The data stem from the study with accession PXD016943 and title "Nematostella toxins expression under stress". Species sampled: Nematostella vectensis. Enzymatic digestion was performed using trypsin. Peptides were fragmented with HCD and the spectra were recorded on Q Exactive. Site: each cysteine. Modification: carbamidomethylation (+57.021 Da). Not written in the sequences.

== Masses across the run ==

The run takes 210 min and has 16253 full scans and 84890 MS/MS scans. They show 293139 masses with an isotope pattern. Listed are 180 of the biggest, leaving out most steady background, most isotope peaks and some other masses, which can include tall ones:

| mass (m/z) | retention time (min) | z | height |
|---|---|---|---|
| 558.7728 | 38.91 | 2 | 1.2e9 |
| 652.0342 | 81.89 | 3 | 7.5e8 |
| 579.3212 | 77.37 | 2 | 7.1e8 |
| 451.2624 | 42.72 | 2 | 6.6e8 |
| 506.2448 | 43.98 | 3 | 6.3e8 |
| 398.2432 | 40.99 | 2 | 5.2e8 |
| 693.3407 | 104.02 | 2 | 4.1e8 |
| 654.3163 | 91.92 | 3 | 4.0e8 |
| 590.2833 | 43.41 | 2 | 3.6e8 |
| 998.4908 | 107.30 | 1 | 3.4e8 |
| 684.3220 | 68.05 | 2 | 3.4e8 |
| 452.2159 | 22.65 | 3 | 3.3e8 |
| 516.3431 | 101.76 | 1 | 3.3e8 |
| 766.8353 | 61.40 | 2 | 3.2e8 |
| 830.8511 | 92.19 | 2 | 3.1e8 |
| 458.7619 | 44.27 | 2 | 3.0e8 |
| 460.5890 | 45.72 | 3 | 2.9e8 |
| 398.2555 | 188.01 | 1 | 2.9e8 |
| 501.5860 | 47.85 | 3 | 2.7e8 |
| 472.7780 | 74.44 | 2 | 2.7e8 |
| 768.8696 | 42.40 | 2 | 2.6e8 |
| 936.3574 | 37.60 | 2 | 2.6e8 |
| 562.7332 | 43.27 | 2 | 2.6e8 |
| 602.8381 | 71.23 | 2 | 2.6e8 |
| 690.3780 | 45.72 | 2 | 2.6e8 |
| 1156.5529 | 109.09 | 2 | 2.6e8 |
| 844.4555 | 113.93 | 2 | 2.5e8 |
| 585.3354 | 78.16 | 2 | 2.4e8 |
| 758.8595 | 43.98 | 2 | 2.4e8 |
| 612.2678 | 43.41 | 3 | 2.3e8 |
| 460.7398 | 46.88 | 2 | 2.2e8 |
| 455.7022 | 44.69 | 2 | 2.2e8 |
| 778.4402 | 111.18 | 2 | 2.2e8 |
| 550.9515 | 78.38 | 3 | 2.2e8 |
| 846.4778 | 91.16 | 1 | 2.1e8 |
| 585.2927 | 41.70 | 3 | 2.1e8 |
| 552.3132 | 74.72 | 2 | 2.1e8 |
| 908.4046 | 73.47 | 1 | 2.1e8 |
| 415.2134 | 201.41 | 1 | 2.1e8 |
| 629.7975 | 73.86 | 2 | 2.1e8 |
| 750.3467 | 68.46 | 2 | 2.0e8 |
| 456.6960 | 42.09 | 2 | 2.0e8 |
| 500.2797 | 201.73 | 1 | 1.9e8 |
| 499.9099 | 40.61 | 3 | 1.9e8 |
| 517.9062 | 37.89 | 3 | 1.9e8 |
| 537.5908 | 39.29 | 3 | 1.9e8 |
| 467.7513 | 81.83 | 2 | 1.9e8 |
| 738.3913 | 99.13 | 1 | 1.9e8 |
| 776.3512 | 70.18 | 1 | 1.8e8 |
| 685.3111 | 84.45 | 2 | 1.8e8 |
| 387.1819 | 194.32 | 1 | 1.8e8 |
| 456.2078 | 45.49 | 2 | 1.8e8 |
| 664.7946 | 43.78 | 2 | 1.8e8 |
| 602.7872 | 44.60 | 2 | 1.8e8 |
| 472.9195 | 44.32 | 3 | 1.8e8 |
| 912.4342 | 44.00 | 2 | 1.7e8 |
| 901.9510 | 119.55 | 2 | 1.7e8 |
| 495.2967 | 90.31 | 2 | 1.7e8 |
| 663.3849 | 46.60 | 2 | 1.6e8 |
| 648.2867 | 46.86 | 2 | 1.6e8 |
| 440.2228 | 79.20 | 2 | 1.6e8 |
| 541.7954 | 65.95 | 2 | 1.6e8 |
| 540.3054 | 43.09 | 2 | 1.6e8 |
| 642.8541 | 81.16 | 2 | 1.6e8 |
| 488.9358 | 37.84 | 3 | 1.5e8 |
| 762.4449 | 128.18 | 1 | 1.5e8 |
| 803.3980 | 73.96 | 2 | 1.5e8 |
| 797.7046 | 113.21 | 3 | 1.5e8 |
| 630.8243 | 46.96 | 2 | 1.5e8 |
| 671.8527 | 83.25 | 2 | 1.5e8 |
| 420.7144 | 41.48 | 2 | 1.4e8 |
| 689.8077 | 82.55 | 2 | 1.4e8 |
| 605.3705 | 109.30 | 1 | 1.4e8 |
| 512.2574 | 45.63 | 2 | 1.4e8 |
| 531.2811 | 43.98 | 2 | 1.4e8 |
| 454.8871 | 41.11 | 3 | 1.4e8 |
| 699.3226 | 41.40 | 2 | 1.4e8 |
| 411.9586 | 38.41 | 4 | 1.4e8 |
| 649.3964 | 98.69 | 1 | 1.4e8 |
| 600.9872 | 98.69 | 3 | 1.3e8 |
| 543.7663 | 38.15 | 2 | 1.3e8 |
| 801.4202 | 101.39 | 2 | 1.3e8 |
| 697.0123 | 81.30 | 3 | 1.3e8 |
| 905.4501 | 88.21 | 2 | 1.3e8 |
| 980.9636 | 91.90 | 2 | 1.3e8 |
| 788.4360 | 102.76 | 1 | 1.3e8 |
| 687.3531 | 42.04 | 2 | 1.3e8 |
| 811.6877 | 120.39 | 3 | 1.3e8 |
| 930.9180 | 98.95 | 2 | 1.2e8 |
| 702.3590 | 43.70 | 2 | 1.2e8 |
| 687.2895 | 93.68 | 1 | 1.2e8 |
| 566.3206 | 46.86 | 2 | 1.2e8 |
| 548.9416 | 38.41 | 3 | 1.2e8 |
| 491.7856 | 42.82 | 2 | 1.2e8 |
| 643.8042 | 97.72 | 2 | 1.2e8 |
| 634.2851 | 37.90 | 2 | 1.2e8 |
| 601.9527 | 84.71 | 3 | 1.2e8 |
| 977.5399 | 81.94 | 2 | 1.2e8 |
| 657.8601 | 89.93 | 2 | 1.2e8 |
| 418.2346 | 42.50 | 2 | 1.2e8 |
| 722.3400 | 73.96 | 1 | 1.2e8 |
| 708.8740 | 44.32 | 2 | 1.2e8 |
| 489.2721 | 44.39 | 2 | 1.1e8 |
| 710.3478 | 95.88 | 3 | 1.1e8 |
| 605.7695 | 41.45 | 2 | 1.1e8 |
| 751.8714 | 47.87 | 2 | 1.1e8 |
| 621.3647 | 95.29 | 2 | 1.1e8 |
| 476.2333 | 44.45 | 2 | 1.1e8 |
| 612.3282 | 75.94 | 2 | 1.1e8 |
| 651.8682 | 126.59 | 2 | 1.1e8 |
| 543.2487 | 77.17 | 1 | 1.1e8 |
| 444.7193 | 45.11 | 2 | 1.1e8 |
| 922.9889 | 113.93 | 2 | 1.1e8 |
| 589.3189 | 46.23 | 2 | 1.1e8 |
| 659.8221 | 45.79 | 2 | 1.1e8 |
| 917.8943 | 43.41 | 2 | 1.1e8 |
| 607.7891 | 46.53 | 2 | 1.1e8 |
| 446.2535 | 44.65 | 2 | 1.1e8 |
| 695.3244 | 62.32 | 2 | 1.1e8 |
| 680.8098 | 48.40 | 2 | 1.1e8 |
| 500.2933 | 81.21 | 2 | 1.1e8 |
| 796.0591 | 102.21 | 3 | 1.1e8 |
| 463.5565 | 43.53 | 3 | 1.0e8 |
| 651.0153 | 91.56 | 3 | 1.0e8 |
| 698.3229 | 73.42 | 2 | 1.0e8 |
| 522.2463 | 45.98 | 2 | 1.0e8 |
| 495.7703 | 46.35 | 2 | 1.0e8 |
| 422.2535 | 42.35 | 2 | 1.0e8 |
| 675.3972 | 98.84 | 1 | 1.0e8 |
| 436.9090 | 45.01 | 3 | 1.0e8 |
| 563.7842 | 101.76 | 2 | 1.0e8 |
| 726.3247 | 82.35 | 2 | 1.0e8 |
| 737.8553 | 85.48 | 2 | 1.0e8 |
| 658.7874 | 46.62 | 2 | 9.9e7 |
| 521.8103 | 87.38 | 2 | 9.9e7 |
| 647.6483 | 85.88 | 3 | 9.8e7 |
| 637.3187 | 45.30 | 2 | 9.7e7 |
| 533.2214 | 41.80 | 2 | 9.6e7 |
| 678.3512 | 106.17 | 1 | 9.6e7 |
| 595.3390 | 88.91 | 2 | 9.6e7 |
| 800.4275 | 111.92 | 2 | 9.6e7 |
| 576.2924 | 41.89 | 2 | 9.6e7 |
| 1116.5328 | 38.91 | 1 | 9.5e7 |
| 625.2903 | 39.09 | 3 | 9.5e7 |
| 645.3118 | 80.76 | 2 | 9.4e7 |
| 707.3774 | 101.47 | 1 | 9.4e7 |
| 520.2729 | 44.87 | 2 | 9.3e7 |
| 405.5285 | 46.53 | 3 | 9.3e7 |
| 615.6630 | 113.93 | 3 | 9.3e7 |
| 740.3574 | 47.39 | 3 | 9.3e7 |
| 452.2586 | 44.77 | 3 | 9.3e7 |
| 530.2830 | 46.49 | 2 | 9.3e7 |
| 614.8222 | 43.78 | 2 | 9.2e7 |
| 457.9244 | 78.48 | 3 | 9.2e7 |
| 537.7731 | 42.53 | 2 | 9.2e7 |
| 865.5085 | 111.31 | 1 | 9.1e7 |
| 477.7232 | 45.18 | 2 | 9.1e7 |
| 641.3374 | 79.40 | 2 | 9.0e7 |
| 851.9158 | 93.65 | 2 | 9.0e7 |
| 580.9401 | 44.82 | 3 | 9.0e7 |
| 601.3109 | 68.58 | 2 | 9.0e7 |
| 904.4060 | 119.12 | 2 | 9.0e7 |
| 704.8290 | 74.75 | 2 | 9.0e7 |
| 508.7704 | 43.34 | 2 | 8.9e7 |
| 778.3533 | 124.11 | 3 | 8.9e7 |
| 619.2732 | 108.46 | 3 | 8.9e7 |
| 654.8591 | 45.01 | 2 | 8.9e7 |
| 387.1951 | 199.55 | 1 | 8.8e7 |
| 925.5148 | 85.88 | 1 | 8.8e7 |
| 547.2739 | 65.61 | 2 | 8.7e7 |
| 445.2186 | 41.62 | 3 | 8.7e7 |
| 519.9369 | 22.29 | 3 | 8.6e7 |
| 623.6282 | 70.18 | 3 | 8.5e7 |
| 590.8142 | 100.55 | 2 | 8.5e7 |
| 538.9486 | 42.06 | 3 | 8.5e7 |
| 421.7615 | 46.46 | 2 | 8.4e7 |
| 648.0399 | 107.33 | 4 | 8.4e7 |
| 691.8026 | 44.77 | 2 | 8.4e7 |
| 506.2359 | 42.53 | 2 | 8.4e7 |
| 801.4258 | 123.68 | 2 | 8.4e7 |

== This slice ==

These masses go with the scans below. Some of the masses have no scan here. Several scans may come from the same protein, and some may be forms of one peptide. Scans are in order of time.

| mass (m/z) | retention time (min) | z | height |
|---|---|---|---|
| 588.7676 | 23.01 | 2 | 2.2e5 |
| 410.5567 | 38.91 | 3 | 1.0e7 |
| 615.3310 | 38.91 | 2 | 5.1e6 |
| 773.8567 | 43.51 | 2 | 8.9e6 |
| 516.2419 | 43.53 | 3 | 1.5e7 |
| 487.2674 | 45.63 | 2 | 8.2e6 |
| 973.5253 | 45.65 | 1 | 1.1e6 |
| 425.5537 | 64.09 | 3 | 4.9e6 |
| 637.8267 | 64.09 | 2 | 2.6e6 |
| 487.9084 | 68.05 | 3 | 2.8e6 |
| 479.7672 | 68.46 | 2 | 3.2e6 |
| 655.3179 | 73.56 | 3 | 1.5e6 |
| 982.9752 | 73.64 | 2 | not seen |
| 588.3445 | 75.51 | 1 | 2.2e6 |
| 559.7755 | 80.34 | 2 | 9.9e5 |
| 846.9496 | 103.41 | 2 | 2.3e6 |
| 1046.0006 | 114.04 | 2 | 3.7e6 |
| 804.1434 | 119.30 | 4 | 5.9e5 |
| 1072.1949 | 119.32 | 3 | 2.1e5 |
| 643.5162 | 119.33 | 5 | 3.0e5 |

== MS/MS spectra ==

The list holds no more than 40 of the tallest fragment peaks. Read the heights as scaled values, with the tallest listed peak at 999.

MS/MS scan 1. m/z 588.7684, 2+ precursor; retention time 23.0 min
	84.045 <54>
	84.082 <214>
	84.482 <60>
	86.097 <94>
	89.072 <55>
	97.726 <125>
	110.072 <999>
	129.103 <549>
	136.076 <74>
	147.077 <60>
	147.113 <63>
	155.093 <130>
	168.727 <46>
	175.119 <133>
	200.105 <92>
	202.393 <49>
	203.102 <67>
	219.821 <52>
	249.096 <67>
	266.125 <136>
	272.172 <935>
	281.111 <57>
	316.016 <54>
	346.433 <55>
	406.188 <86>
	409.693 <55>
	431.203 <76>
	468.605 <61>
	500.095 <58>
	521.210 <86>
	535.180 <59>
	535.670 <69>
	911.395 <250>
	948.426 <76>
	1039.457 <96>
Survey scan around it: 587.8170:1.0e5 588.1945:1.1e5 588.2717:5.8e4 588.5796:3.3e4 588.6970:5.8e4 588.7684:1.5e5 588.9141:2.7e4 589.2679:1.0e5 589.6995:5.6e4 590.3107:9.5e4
Candidate: HQNYIDACR, probability 0.99
From: Uncharacterized protein (NEMVEDRAFT_v1g63023, A7RM94)
Matched peaks: 84.045 is Imm-Q-NH3, 86.097 is Imm-L/I, 110.072 is Imm-H, 136.076 is Imm-Y, 175.119 is y1, 249.096 is b2-NH3, 266.125 is b2, 406.188 is y3, 521.210 is y4, 911.395 is y7, 1039.457 is y8

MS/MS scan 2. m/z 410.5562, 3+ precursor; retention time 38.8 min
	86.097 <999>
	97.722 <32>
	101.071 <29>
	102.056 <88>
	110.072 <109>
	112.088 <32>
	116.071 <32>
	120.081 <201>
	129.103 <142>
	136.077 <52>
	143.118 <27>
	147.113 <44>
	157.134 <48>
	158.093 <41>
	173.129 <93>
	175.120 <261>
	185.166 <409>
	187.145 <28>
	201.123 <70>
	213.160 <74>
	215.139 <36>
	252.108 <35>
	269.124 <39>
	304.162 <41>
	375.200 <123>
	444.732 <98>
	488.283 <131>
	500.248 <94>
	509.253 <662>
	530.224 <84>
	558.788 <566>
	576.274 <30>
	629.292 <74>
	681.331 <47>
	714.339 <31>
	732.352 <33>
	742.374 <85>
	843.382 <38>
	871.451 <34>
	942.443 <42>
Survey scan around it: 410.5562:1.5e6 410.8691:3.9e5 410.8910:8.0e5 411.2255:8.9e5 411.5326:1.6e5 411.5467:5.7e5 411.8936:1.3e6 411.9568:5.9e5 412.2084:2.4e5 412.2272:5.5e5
Candidate: LVEREDIAER, probability 0.99
From: Uncharacterized protein (NEMVEDRAFT_v1g63023, A7RM94)
Matched peaks: 86.097 is Imm-L/I, 102.056 is Imm-E, 112.088 is Imm-R-NH3, 158.093 is y1-NH3, 175.120 is y1, 185.166 is a2, 213.160 is b2, 304.162 is y2, 375.200 is y3, 444.732 is y7++, 488.283 is y4, 500.248 is y8-H2O++, 509.253 is y8++, 530.224 is ERED internal, 558.788 is y9++, 714.339 is y6-H2O, 732.352 is y6, 742.374 is b6

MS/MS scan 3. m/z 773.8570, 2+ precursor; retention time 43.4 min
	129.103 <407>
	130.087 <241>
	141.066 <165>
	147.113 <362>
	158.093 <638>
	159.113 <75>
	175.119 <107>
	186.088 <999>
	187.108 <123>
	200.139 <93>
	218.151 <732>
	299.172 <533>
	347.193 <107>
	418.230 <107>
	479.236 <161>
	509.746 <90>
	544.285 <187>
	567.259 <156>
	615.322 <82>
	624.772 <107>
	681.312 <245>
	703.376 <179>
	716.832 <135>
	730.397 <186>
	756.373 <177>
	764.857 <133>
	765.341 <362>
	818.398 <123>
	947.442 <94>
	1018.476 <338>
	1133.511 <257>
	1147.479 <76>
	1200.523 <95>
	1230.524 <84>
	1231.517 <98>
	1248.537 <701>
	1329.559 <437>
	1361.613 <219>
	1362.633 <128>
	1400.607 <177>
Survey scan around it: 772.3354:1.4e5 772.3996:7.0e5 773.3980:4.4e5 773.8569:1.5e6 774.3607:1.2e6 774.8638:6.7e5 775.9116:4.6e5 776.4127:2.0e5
Candidate: NAIDDAEDREAEAK, probability 0.99
From: Uncharacterized protein (NEMVEDRAFT_v1g63023, A7RM94)
Matched peaks: 129.103 is y1-H2O, 130.087 is y1-NH3, 147.113 is y1, 158.093 is a2, 186.088 is b2, 200.139 is y2-H2O, 218.151 is y2, 299.172 is b3, 347.193 is y3, 418.230 is y4, 509.746 is y9++, 567.259 is y10++, 624.772 is y11++, 681.312 is y12++, 703.376 is y6, 716.832 is y13++, 764.857 is prec-H2O++, 765.341 is prec-NH3++, 818.398 is y7, 947.442 is y8, 1018.476 is y9, 1133.511 is y10, 1200.523 is b11, 1230.524 is y11-H2O, 1231.517 is y11-NH3, 1248.537 is y11, 1329.559 is b12, 1361.613 is y12, 1400.607 is b13

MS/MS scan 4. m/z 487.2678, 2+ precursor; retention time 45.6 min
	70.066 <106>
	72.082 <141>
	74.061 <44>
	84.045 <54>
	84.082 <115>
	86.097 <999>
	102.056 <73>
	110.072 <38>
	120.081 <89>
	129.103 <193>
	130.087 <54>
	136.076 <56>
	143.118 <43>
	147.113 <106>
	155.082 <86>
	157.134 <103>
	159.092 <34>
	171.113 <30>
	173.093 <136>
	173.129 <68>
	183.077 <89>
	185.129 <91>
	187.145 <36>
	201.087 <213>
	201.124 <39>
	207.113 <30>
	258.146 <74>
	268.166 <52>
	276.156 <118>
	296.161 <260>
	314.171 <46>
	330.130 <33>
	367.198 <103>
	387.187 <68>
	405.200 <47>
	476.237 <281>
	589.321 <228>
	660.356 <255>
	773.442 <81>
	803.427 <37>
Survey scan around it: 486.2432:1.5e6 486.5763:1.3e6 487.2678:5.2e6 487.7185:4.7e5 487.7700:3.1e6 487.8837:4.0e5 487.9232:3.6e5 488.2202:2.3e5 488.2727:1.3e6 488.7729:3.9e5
Candidate: EALAIAEEK, probability 0.99
From: Uncharacterized protein (NEMVEDRAFT_v1g63023, A7RM94)
Matched peaks: 84.045 is Imm-E-H2O, 84.082 is Imm-K-NH3, 86.097 is Imm-L/I, 102.056 is a1, 129.103 is y1-H2O, 130.087 is y1-NH3, 147.113 is y1, 157.134 is AL-CO internal, 173.093 is a2, 183.077 is b2-H2O, 185.129 is AL internal, 201.087 is b2, 258.146 is y2-H2O, 276.156 is y2, 296.161 is b3-H2O, 314.171 is b3, 330.130 is AEE internal, 367.198 is b4-H2O, 387.187 is y3-H2O, 405.200 is y3, 476.237 is y4, 589.321 is y5, 660.356 is y6, 773.442 is y7

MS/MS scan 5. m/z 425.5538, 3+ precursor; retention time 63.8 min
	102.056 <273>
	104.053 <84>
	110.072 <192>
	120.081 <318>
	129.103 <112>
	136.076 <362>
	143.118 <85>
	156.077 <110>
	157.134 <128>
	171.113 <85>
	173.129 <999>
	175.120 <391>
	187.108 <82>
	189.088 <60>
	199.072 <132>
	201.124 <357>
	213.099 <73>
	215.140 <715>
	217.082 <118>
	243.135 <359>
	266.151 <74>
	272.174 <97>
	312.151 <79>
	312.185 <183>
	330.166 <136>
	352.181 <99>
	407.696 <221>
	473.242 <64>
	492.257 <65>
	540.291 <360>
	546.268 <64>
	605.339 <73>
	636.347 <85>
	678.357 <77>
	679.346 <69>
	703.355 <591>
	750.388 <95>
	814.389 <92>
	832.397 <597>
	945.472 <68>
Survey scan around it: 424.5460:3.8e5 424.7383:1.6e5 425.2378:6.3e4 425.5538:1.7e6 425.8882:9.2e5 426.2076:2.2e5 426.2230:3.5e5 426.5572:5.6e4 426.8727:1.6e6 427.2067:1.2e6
Candidate: IESLEYDLHR, probability 0.99
From: Uncharacterized protein (NEMVEDRAFT_v1g63023, A7RM94)
Matched peaks: 102.056 is Imm-E, 110.072 is Imm-H, 136.076 is Imm-Y, 173.129 is SL-CO internal, 175.120 is y1, 189.088 is ES-CO internal, 199.072 is ES-H2O internal, 201.124 is SL internal, 215.140 is a2, 217.082 is ES internal, 243.135 is b2, 330.166 is b3, 352.181 is y5++, 407.696 is y6-H2O++, 473.242 is y7++, 540.291 is y4, 703.355 is y5, 814.389 is y6-H2O, 832.397 is y6

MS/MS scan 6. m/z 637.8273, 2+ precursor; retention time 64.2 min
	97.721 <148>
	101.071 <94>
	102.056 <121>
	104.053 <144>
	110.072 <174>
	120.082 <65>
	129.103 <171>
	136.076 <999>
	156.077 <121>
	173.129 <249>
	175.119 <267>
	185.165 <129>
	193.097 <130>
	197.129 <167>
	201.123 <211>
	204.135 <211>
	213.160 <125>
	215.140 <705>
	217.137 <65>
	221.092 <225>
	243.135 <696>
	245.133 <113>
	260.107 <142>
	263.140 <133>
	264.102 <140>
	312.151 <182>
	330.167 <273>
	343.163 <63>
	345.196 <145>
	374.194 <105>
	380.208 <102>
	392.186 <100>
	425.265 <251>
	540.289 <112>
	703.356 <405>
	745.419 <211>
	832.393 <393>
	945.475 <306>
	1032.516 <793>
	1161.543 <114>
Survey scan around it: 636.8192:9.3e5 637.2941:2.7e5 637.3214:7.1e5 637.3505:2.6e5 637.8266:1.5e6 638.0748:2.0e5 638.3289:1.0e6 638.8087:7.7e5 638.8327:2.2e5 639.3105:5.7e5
Same neutral mass as scan 5, in a different charge state and at about the same time. The peaks in common include scan 5's b2, b3, y1, y4, y5 and y6.
Candidate: IESLEYDLHR, probability 0.99
From: Uncharacterized protein (NEMVEDRAFT_v1g63023, A7RM94)
Matched peaks: 102.056 is Imm-E, 110.072 is Imm-H, 136.076 is Imm-Y, 173.129 is SL-CO internal, 175.119 is y1, 201.123 is SL internal, 215.140 is a2, 243.135 is b2, 312.151 is b3-H2O, 330.167 is b3, 392.186 is YDL internal, 425.265 is y3, 540.289 is y4, 703.356 is y5, 832.393 is y6, 945.475 is y7, 1032.516 is y8, 1161.543 is y9

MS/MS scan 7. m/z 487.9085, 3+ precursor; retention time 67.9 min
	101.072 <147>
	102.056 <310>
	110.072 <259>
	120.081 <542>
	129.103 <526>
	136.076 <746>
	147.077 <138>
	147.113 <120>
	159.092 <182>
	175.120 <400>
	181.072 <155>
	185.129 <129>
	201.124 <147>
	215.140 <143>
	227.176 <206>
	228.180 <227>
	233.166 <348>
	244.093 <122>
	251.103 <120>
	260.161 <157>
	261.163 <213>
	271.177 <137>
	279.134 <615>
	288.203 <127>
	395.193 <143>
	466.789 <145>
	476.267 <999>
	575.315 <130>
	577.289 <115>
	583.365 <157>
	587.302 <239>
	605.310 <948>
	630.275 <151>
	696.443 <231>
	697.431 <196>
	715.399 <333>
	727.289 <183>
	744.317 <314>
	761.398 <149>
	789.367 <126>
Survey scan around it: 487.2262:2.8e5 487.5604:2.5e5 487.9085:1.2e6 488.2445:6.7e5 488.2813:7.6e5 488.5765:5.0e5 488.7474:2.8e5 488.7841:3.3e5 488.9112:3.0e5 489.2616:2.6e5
Candidate: GDKAEENIEGMIR, probability 0.99
From: Uncharacterized protein (NEMVEDRAFT_v1g63023, A7RM94)
Matched peaks: 102.056 is Imm-E, 175.120 is y1, 271.177 is y2-NH3, 288.203 is y2, 476.267 is y4, 587.302 is y5-H2O, 605.310 is y5, 630.275 is b6, 727.289 is b7-NH3, 744.317 is b7

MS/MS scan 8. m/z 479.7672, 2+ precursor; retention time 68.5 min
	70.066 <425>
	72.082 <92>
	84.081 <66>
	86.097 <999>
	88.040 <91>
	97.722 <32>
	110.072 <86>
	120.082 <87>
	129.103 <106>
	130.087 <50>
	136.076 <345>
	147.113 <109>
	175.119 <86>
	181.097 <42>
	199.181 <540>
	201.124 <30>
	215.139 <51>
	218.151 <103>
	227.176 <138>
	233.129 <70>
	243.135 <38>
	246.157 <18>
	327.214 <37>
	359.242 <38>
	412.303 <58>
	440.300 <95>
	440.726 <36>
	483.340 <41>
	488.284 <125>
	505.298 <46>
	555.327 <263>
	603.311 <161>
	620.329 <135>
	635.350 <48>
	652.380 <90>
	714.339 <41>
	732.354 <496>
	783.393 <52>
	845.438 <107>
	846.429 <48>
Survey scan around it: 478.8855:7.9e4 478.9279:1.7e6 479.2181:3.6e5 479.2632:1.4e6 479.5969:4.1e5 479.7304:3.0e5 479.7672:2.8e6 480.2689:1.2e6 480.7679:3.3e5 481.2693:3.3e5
Candidate: LLEDELAR, probability 0.99
From: Uncharacterized protein (NEMVEDRAFT_v1g63023, A7RM94)
Matched peaks: 86.097 is Imm-L/I, 88.040 is Imm-D, 175.119 is y1, 199.181 is a2, 215.139 is LE-CO internal, 227.176 is b2, 243.135 is LE internal, 246.157 is y2, 359.242 is y3, 488.284 is y4, 603.311 is y5, 714.339 is y6-H2O, 732.354 is y6, 845.438 is y7

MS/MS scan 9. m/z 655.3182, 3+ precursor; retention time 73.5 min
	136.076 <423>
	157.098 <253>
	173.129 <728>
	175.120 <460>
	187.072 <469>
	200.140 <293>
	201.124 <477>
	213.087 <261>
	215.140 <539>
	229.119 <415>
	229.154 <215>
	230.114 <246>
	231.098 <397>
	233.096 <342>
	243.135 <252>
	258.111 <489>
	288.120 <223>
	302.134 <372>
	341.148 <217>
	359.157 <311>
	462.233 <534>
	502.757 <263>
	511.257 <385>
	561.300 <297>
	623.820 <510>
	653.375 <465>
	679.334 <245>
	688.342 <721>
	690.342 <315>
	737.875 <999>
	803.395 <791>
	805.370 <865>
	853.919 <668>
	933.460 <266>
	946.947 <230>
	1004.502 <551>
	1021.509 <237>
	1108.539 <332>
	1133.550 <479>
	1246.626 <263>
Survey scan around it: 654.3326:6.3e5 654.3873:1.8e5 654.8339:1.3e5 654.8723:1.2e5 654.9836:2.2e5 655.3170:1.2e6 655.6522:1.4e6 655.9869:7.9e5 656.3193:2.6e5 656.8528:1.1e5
Candidate: AGETMVELEAKDEVASER, probability 0.99
From: Uncharacterized protein (NEMVEDRAFT_v1g63023, A7RM94)
Matched peaks: 175.120 is y1, 187.072 is GE internal, 200.140 is AK internal, 201.124 is VE-CO internal, 213.087 is ET-H2O internal, 215.140 is EL-CO internal, 229.119 is VE internal, 230.114 is a3, 231.098 is ET internal, 233.096 is TM internal, 243.135 is EL internal, 258.111 is b3, 288.120 is GET internal, 341.148 is b4-H2O, 359.157 is b4, 462.233 is y4, 502.757 is y9++, 561.300 is y5, 623.820 is y11++, 679.334 is y12-H2O++, 688.342 is y12++, 690.342 is y6, 737.875 is y13++, 803.395 is y14++, 805.370 is y7, 853.919 is y15++, 933.460 is y8, 946.947 is y17++, 1004.502 is y9, 1133.550 is y10, 1246.626 is y11

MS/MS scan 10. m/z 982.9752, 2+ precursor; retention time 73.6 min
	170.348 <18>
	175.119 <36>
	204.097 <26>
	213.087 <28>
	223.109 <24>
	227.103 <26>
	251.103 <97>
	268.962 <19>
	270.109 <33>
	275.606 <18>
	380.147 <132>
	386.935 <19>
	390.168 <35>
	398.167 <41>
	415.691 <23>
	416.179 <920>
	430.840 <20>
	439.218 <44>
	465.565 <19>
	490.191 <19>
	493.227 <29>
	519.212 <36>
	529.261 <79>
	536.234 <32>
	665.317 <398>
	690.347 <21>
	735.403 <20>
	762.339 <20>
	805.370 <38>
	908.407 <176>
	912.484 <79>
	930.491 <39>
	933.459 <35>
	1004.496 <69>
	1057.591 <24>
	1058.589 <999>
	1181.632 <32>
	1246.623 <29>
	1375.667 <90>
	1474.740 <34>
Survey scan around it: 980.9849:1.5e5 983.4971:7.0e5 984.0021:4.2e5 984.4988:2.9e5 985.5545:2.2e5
Candidate: AGETMVELEAKDEVASER as its M+1 isotope, probability 0.90
From: Uncharacterized protein (NEMVEDRAFT_v1g63023, A7RM94)
Matched peaks: 175.119 is y1, 490.191 is b5, 690.347 is y6, 805.370 is y7, 933.459 is y8, 1004.496 is y9, 1246.623 is y11, 1375.667 is y12, 1474.740 is y13

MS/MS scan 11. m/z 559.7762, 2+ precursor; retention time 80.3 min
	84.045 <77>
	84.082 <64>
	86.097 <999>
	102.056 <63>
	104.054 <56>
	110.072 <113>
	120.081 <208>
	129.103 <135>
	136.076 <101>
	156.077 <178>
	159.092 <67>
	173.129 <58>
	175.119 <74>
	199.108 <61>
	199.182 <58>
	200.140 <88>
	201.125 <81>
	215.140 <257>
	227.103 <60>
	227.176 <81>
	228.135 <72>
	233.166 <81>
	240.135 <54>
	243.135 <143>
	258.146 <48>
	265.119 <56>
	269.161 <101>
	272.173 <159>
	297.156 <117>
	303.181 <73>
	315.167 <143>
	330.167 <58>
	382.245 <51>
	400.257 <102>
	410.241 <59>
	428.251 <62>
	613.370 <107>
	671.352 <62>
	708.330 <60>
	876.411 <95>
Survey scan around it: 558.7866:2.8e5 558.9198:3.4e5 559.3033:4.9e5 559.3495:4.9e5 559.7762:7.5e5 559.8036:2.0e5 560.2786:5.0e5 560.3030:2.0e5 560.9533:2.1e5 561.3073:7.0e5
Against scan 6, the neutral mass is about 156.10 Da lighter. The peaks in common include scan 6's b2 and b3. Shifted by that mass: that scan's y3 to 269.161 (y2 here), y8 to 876.411 (y7 here).
Candidate: IESLEYDLH, probability 0.95
From: Uncharacterized protein (NEMVEDRAFT_v1g63023, A7RM94)
Matched peaks: 84.045 is Imm-E-H2O, 86.097 is Imm-L/I, 102.056 is Imm-E, 110.072 is Imm-H, 136.076 is Imm-Y, 156.077 is y1, 173.129 is SL-CO internal, 201.125 is SL internal, 215.140 is a2, 243.135 is b2, 269.161 is y2, 330.167 is b3, 876.411 is y7

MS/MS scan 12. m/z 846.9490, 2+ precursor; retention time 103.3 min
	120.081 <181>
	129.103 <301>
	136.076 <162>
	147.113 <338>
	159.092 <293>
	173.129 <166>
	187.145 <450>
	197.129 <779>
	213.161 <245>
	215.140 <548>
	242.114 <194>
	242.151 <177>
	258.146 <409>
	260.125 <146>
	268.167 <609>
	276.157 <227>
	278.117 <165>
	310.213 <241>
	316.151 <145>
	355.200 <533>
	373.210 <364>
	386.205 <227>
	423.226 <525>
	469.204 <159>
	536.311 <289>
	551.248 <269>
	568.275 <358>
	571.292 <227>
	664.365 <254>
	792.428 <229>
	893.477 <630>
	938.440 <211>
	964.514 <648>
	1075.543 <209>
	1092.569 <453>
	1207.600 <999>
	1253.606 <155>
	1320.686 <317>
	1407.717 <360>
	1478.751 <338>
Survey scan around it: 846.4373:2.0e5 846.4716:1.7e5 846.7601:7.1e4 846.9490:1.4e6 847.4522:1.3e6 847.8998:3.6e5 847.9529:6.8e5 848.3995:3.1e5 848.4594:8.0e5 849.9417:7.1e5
Candidate: ITASLDQATQQLFEK, probability 0.99
From: Uncharacterized protein (NEMVEDRAFT_v1g63023, A7RM94)
Matched peaks: 120.081 is Imm-F, 129.103 is y1-H2O, 147.113 is y1, 187.145 is a2, 197.129 is b2-H2O, 215.140 is b2, 242.114 is TAS-H2O internal, 242.151 is QL internal, 258.146 is y2-H2O, 260.125 is TAS internal, 268.167 is b3-H2O, 276.157 is y2, 316.151 is SLD internal, 355.200 is b4-H2O, 373.210 is b4, 423.226 is y3, 536.311 is y4, 664.365 is y5, 792.428 is y6, 893.477 is y7, 964.514 is y8, 1075.543 is y9-NH3, 1092.569 is y9, 1207.600 is y10, 1320.686 is y11, 1407.717 is y12, 1478.751 is y13

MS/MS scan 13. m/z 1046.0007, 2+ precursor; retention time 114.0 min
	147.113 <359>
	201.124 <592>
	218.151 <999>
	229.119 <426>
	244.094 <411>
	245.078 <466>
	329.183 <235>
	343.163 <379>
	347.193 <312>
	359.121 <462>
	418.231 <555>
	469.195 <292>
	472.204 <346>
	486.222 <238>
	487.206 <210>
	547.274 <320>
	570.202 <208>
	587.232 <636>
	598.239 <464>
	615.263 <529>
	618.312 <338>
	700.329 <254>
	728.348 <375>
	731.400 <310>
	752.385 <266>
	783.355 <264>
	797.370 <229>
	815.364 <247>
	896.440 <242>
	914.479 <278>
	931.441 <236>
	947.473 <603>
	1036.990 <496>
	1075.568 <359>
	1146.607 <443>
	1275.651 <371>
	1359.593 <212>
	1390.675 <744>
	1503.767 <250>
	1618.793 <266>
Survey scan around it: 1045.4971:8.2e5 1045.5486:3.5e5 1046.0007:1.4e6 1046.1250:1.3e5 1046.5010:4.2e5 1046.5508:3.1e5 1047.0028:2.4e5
Candidate: MNAVKNAIDDAEDREAEAK as its M+1 isotope, probability 0.45; alternatively MN(deam)AVKNAIDDAEDREAEAK, probability 0.05; alternatively MNAVKN(deam)AIDDAEDREAEAK, probability 0.05; alternatively QTVYEDVFADKTFEEAAK, probability 0.05
From: Uncharacterized protein (NEMVEDRAFT_v1g63023, A7RM94), if the peptide is right
Matched peaks (top candidate): 147.113 is y1, 201.124 is y2-NH3, 218.151 is y2, 329.183 is y3-H2O, 347.193 is y3, 418.231 is y4, 547.274 is y5, 1036.990 is prec-NH3++

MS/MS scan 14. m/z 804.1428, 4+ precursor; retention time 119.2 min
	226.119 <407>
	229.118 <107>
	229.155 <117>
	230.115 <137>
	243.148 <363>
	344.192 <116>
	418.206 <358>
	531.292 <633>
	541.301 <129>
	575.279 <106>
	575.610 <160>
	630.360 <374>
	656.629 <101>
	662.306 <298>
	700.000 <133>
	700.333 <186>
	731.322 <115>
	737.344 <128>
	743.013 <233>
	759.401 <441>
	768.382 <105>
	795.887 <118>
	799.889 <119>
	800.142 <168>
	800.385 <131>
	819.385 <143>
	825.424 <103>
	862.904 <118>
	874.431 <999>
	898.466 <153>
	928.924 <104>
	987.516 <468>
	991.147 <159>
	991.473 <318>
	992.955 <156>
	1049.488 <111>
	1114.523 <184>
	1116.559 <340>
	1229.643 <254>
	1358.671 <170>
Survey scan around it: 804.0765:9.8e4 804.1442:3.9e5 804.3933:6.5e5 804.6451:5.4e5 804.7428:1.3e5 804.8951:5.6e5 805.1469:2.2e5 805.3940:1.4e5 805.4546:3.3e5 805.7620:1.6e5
Candidate: NKTEEEQATEKELGHMELEIDEVLNER, probability 0.99
From: Uncharacterized protein (NEMVEDRAFT_v1g63023, A7RM94)
Matched peaks: 226.119 is b2-NH3, 229.118 is ID internal, 243.148 is b2, 344.192 is b3, 418.206 is y3, 531.292 is y4, 575.610 is b15+++, 630.360 is y5, 662.306 is b17+++, 700.000 is b18+++, 700.333 is b18+++ isotope, 731.322 is b6, 743.013 is b19+++, 759.401 is y6, 799.889 is prec-NH3++++, 800.142 is prec-NH3++++ isotope, 862.904 is b15++, 874.431 is y7, 987.516 is y8, 991.147 is y25+++, 991.473 is y25+++ isotope, 992.955 is b17++, 1049.488 is b18++, 1116.559 is y9, 1229.643 is y10

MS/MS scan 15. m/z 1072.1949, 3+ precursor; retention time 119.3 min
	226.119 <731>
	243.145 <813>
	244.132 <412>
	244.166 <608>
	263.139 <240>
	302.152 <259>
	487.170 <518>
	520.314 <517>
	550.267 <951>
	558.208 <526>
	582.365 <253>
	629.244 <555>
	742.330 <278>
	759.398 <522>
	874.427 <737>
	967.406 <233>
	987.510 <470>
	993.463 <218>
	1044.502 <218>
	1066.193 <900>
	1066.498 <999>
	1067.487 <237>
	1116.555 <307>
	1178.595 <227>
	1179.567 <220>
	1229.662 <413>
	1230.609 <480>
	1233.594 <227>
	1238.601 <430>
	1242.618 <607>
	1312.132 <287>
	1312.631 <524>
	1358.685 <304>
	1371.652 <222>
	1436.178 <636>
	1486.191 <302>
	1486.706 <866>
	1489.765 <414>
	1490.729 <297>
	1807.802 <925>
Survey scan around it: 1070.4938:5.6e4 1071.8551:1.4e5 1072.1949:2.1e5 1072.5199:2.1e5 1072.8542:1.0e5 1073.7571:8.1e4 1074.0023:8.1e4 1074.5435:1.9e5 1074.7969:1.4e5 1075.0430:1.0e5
Candidate: NKTEEEQATEKELGHMELEIDEVLNER as its M+1 isotope, probability 0.50; alternatively NKTEEEQ(deam)ATEKELGHMELEIDEVLNER, probability 0.10
A deamidated peptide is hard to tell from a heavier isotope of the unmodified one.
From: Uncharacterized protein (NEMVEDRAFT_v1g63023, A7RM94), if the peptide is right
Matched peaks (top candidate): 226.119 is b2-NH3, 243.145 is b2, 550.267 is y9-NH3++, 759.398 is y6, 874.427 is y7, 987.510 is y8, 1116.555 is y9, 1233.594 is y21-NH3++, 1358.685 is y11, 1486.191 is y25++, 1486.706 is y25++ isotope

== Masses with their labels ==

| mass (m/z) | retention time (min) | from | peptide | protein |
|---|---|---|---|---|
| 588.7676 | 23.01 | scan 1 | HQNYIDACR | Uncharacterized protein (A7RM94) |
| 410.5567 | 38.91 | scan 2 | LVEREDIAER | Uncharacterized protein (A7RM94) |
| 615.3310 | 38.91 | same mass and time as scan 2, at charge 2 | LVEREDIAER | Uncharacterized protein (A7RM94) |
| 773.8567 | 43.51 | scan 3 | NAIDDAEDREAEAK | Uncharacterized protein (A7RM94) |
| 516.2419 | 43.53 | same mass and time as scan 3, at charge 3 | NAIDDAEDREAEAK | Uncharacterized protein (A7RM94) |
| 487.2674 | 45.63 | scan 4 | EALAIAEEK | Uncharacterized protein (A7RM94) |
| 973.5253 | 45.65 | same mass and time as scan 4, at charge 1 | EALAIAEEK | Uncharacterized protein (A7RM94) |
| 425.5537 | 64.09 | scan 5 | IESLEYDLHR | Uncharacterized protein (A7RM94) |
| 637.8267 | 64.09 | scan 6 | IESLEYDLHR | Uncharacterized protein (A7RM94) |
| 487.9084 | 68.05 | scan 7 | GDKAEENIEGMIR | Uncharacterized protein (A7RM94) |
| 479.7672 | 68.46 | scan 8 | LLEDELAR | Uncharacterized protein (A7RM94) |
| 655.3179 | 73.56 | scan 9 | AGETMVELEAKDEVASER | Uncharacterized protein (A7RM94) |
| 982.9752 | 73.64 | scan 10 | AGETMVELEAKDEVASER as its M+1 isotope | Uncharacterized protein (A7RM94) |
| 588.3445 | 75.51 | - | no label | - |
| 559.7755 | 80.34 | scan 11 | IESLEYDLH | Uncharacterized protein (A7RM94) |
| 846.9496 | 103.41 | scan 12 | ITASLDQATQQLFEK | Uncharacterized protein (A7RM94) |
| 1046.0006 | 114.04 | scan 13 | MNAVKNAIDDAEDREAEAK as its M+1 isotope (only a guess) | Uncharacterized protein (A7RM94), if the peptide is right |
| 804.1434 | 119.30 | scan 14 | NKTEEEQATEKELGHMELEIDEVLNER | Uncharacterized protein (A7RM94) |
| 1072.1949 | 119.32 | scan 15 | NKTEEEQATEKELGHMELEIDEVLNER as its M+1 isotope (uncertain) | Uncharacterized protein (A7RM94), if the peptide is right |
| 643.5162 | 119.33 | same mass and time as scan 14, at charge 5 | NKTEEEQATEKELGHMELEIDEVLNER | Uncharacterized protein (A7RM94) |

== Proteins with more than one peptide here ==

- Scans 1, 2, 3, 4, 5, 6, 7, 8, 9, 10, 11, 12 and 14: 11 peptides of Uncharacterized protein (NEMVEDRAFT_v1g63023, A7RM94). These scans cover residues 9-22, 32-44, 48-70, 72-98, 104-121, 144-171 and 189-198 of its 228 residues. Scans 13 and 15 may belong here too.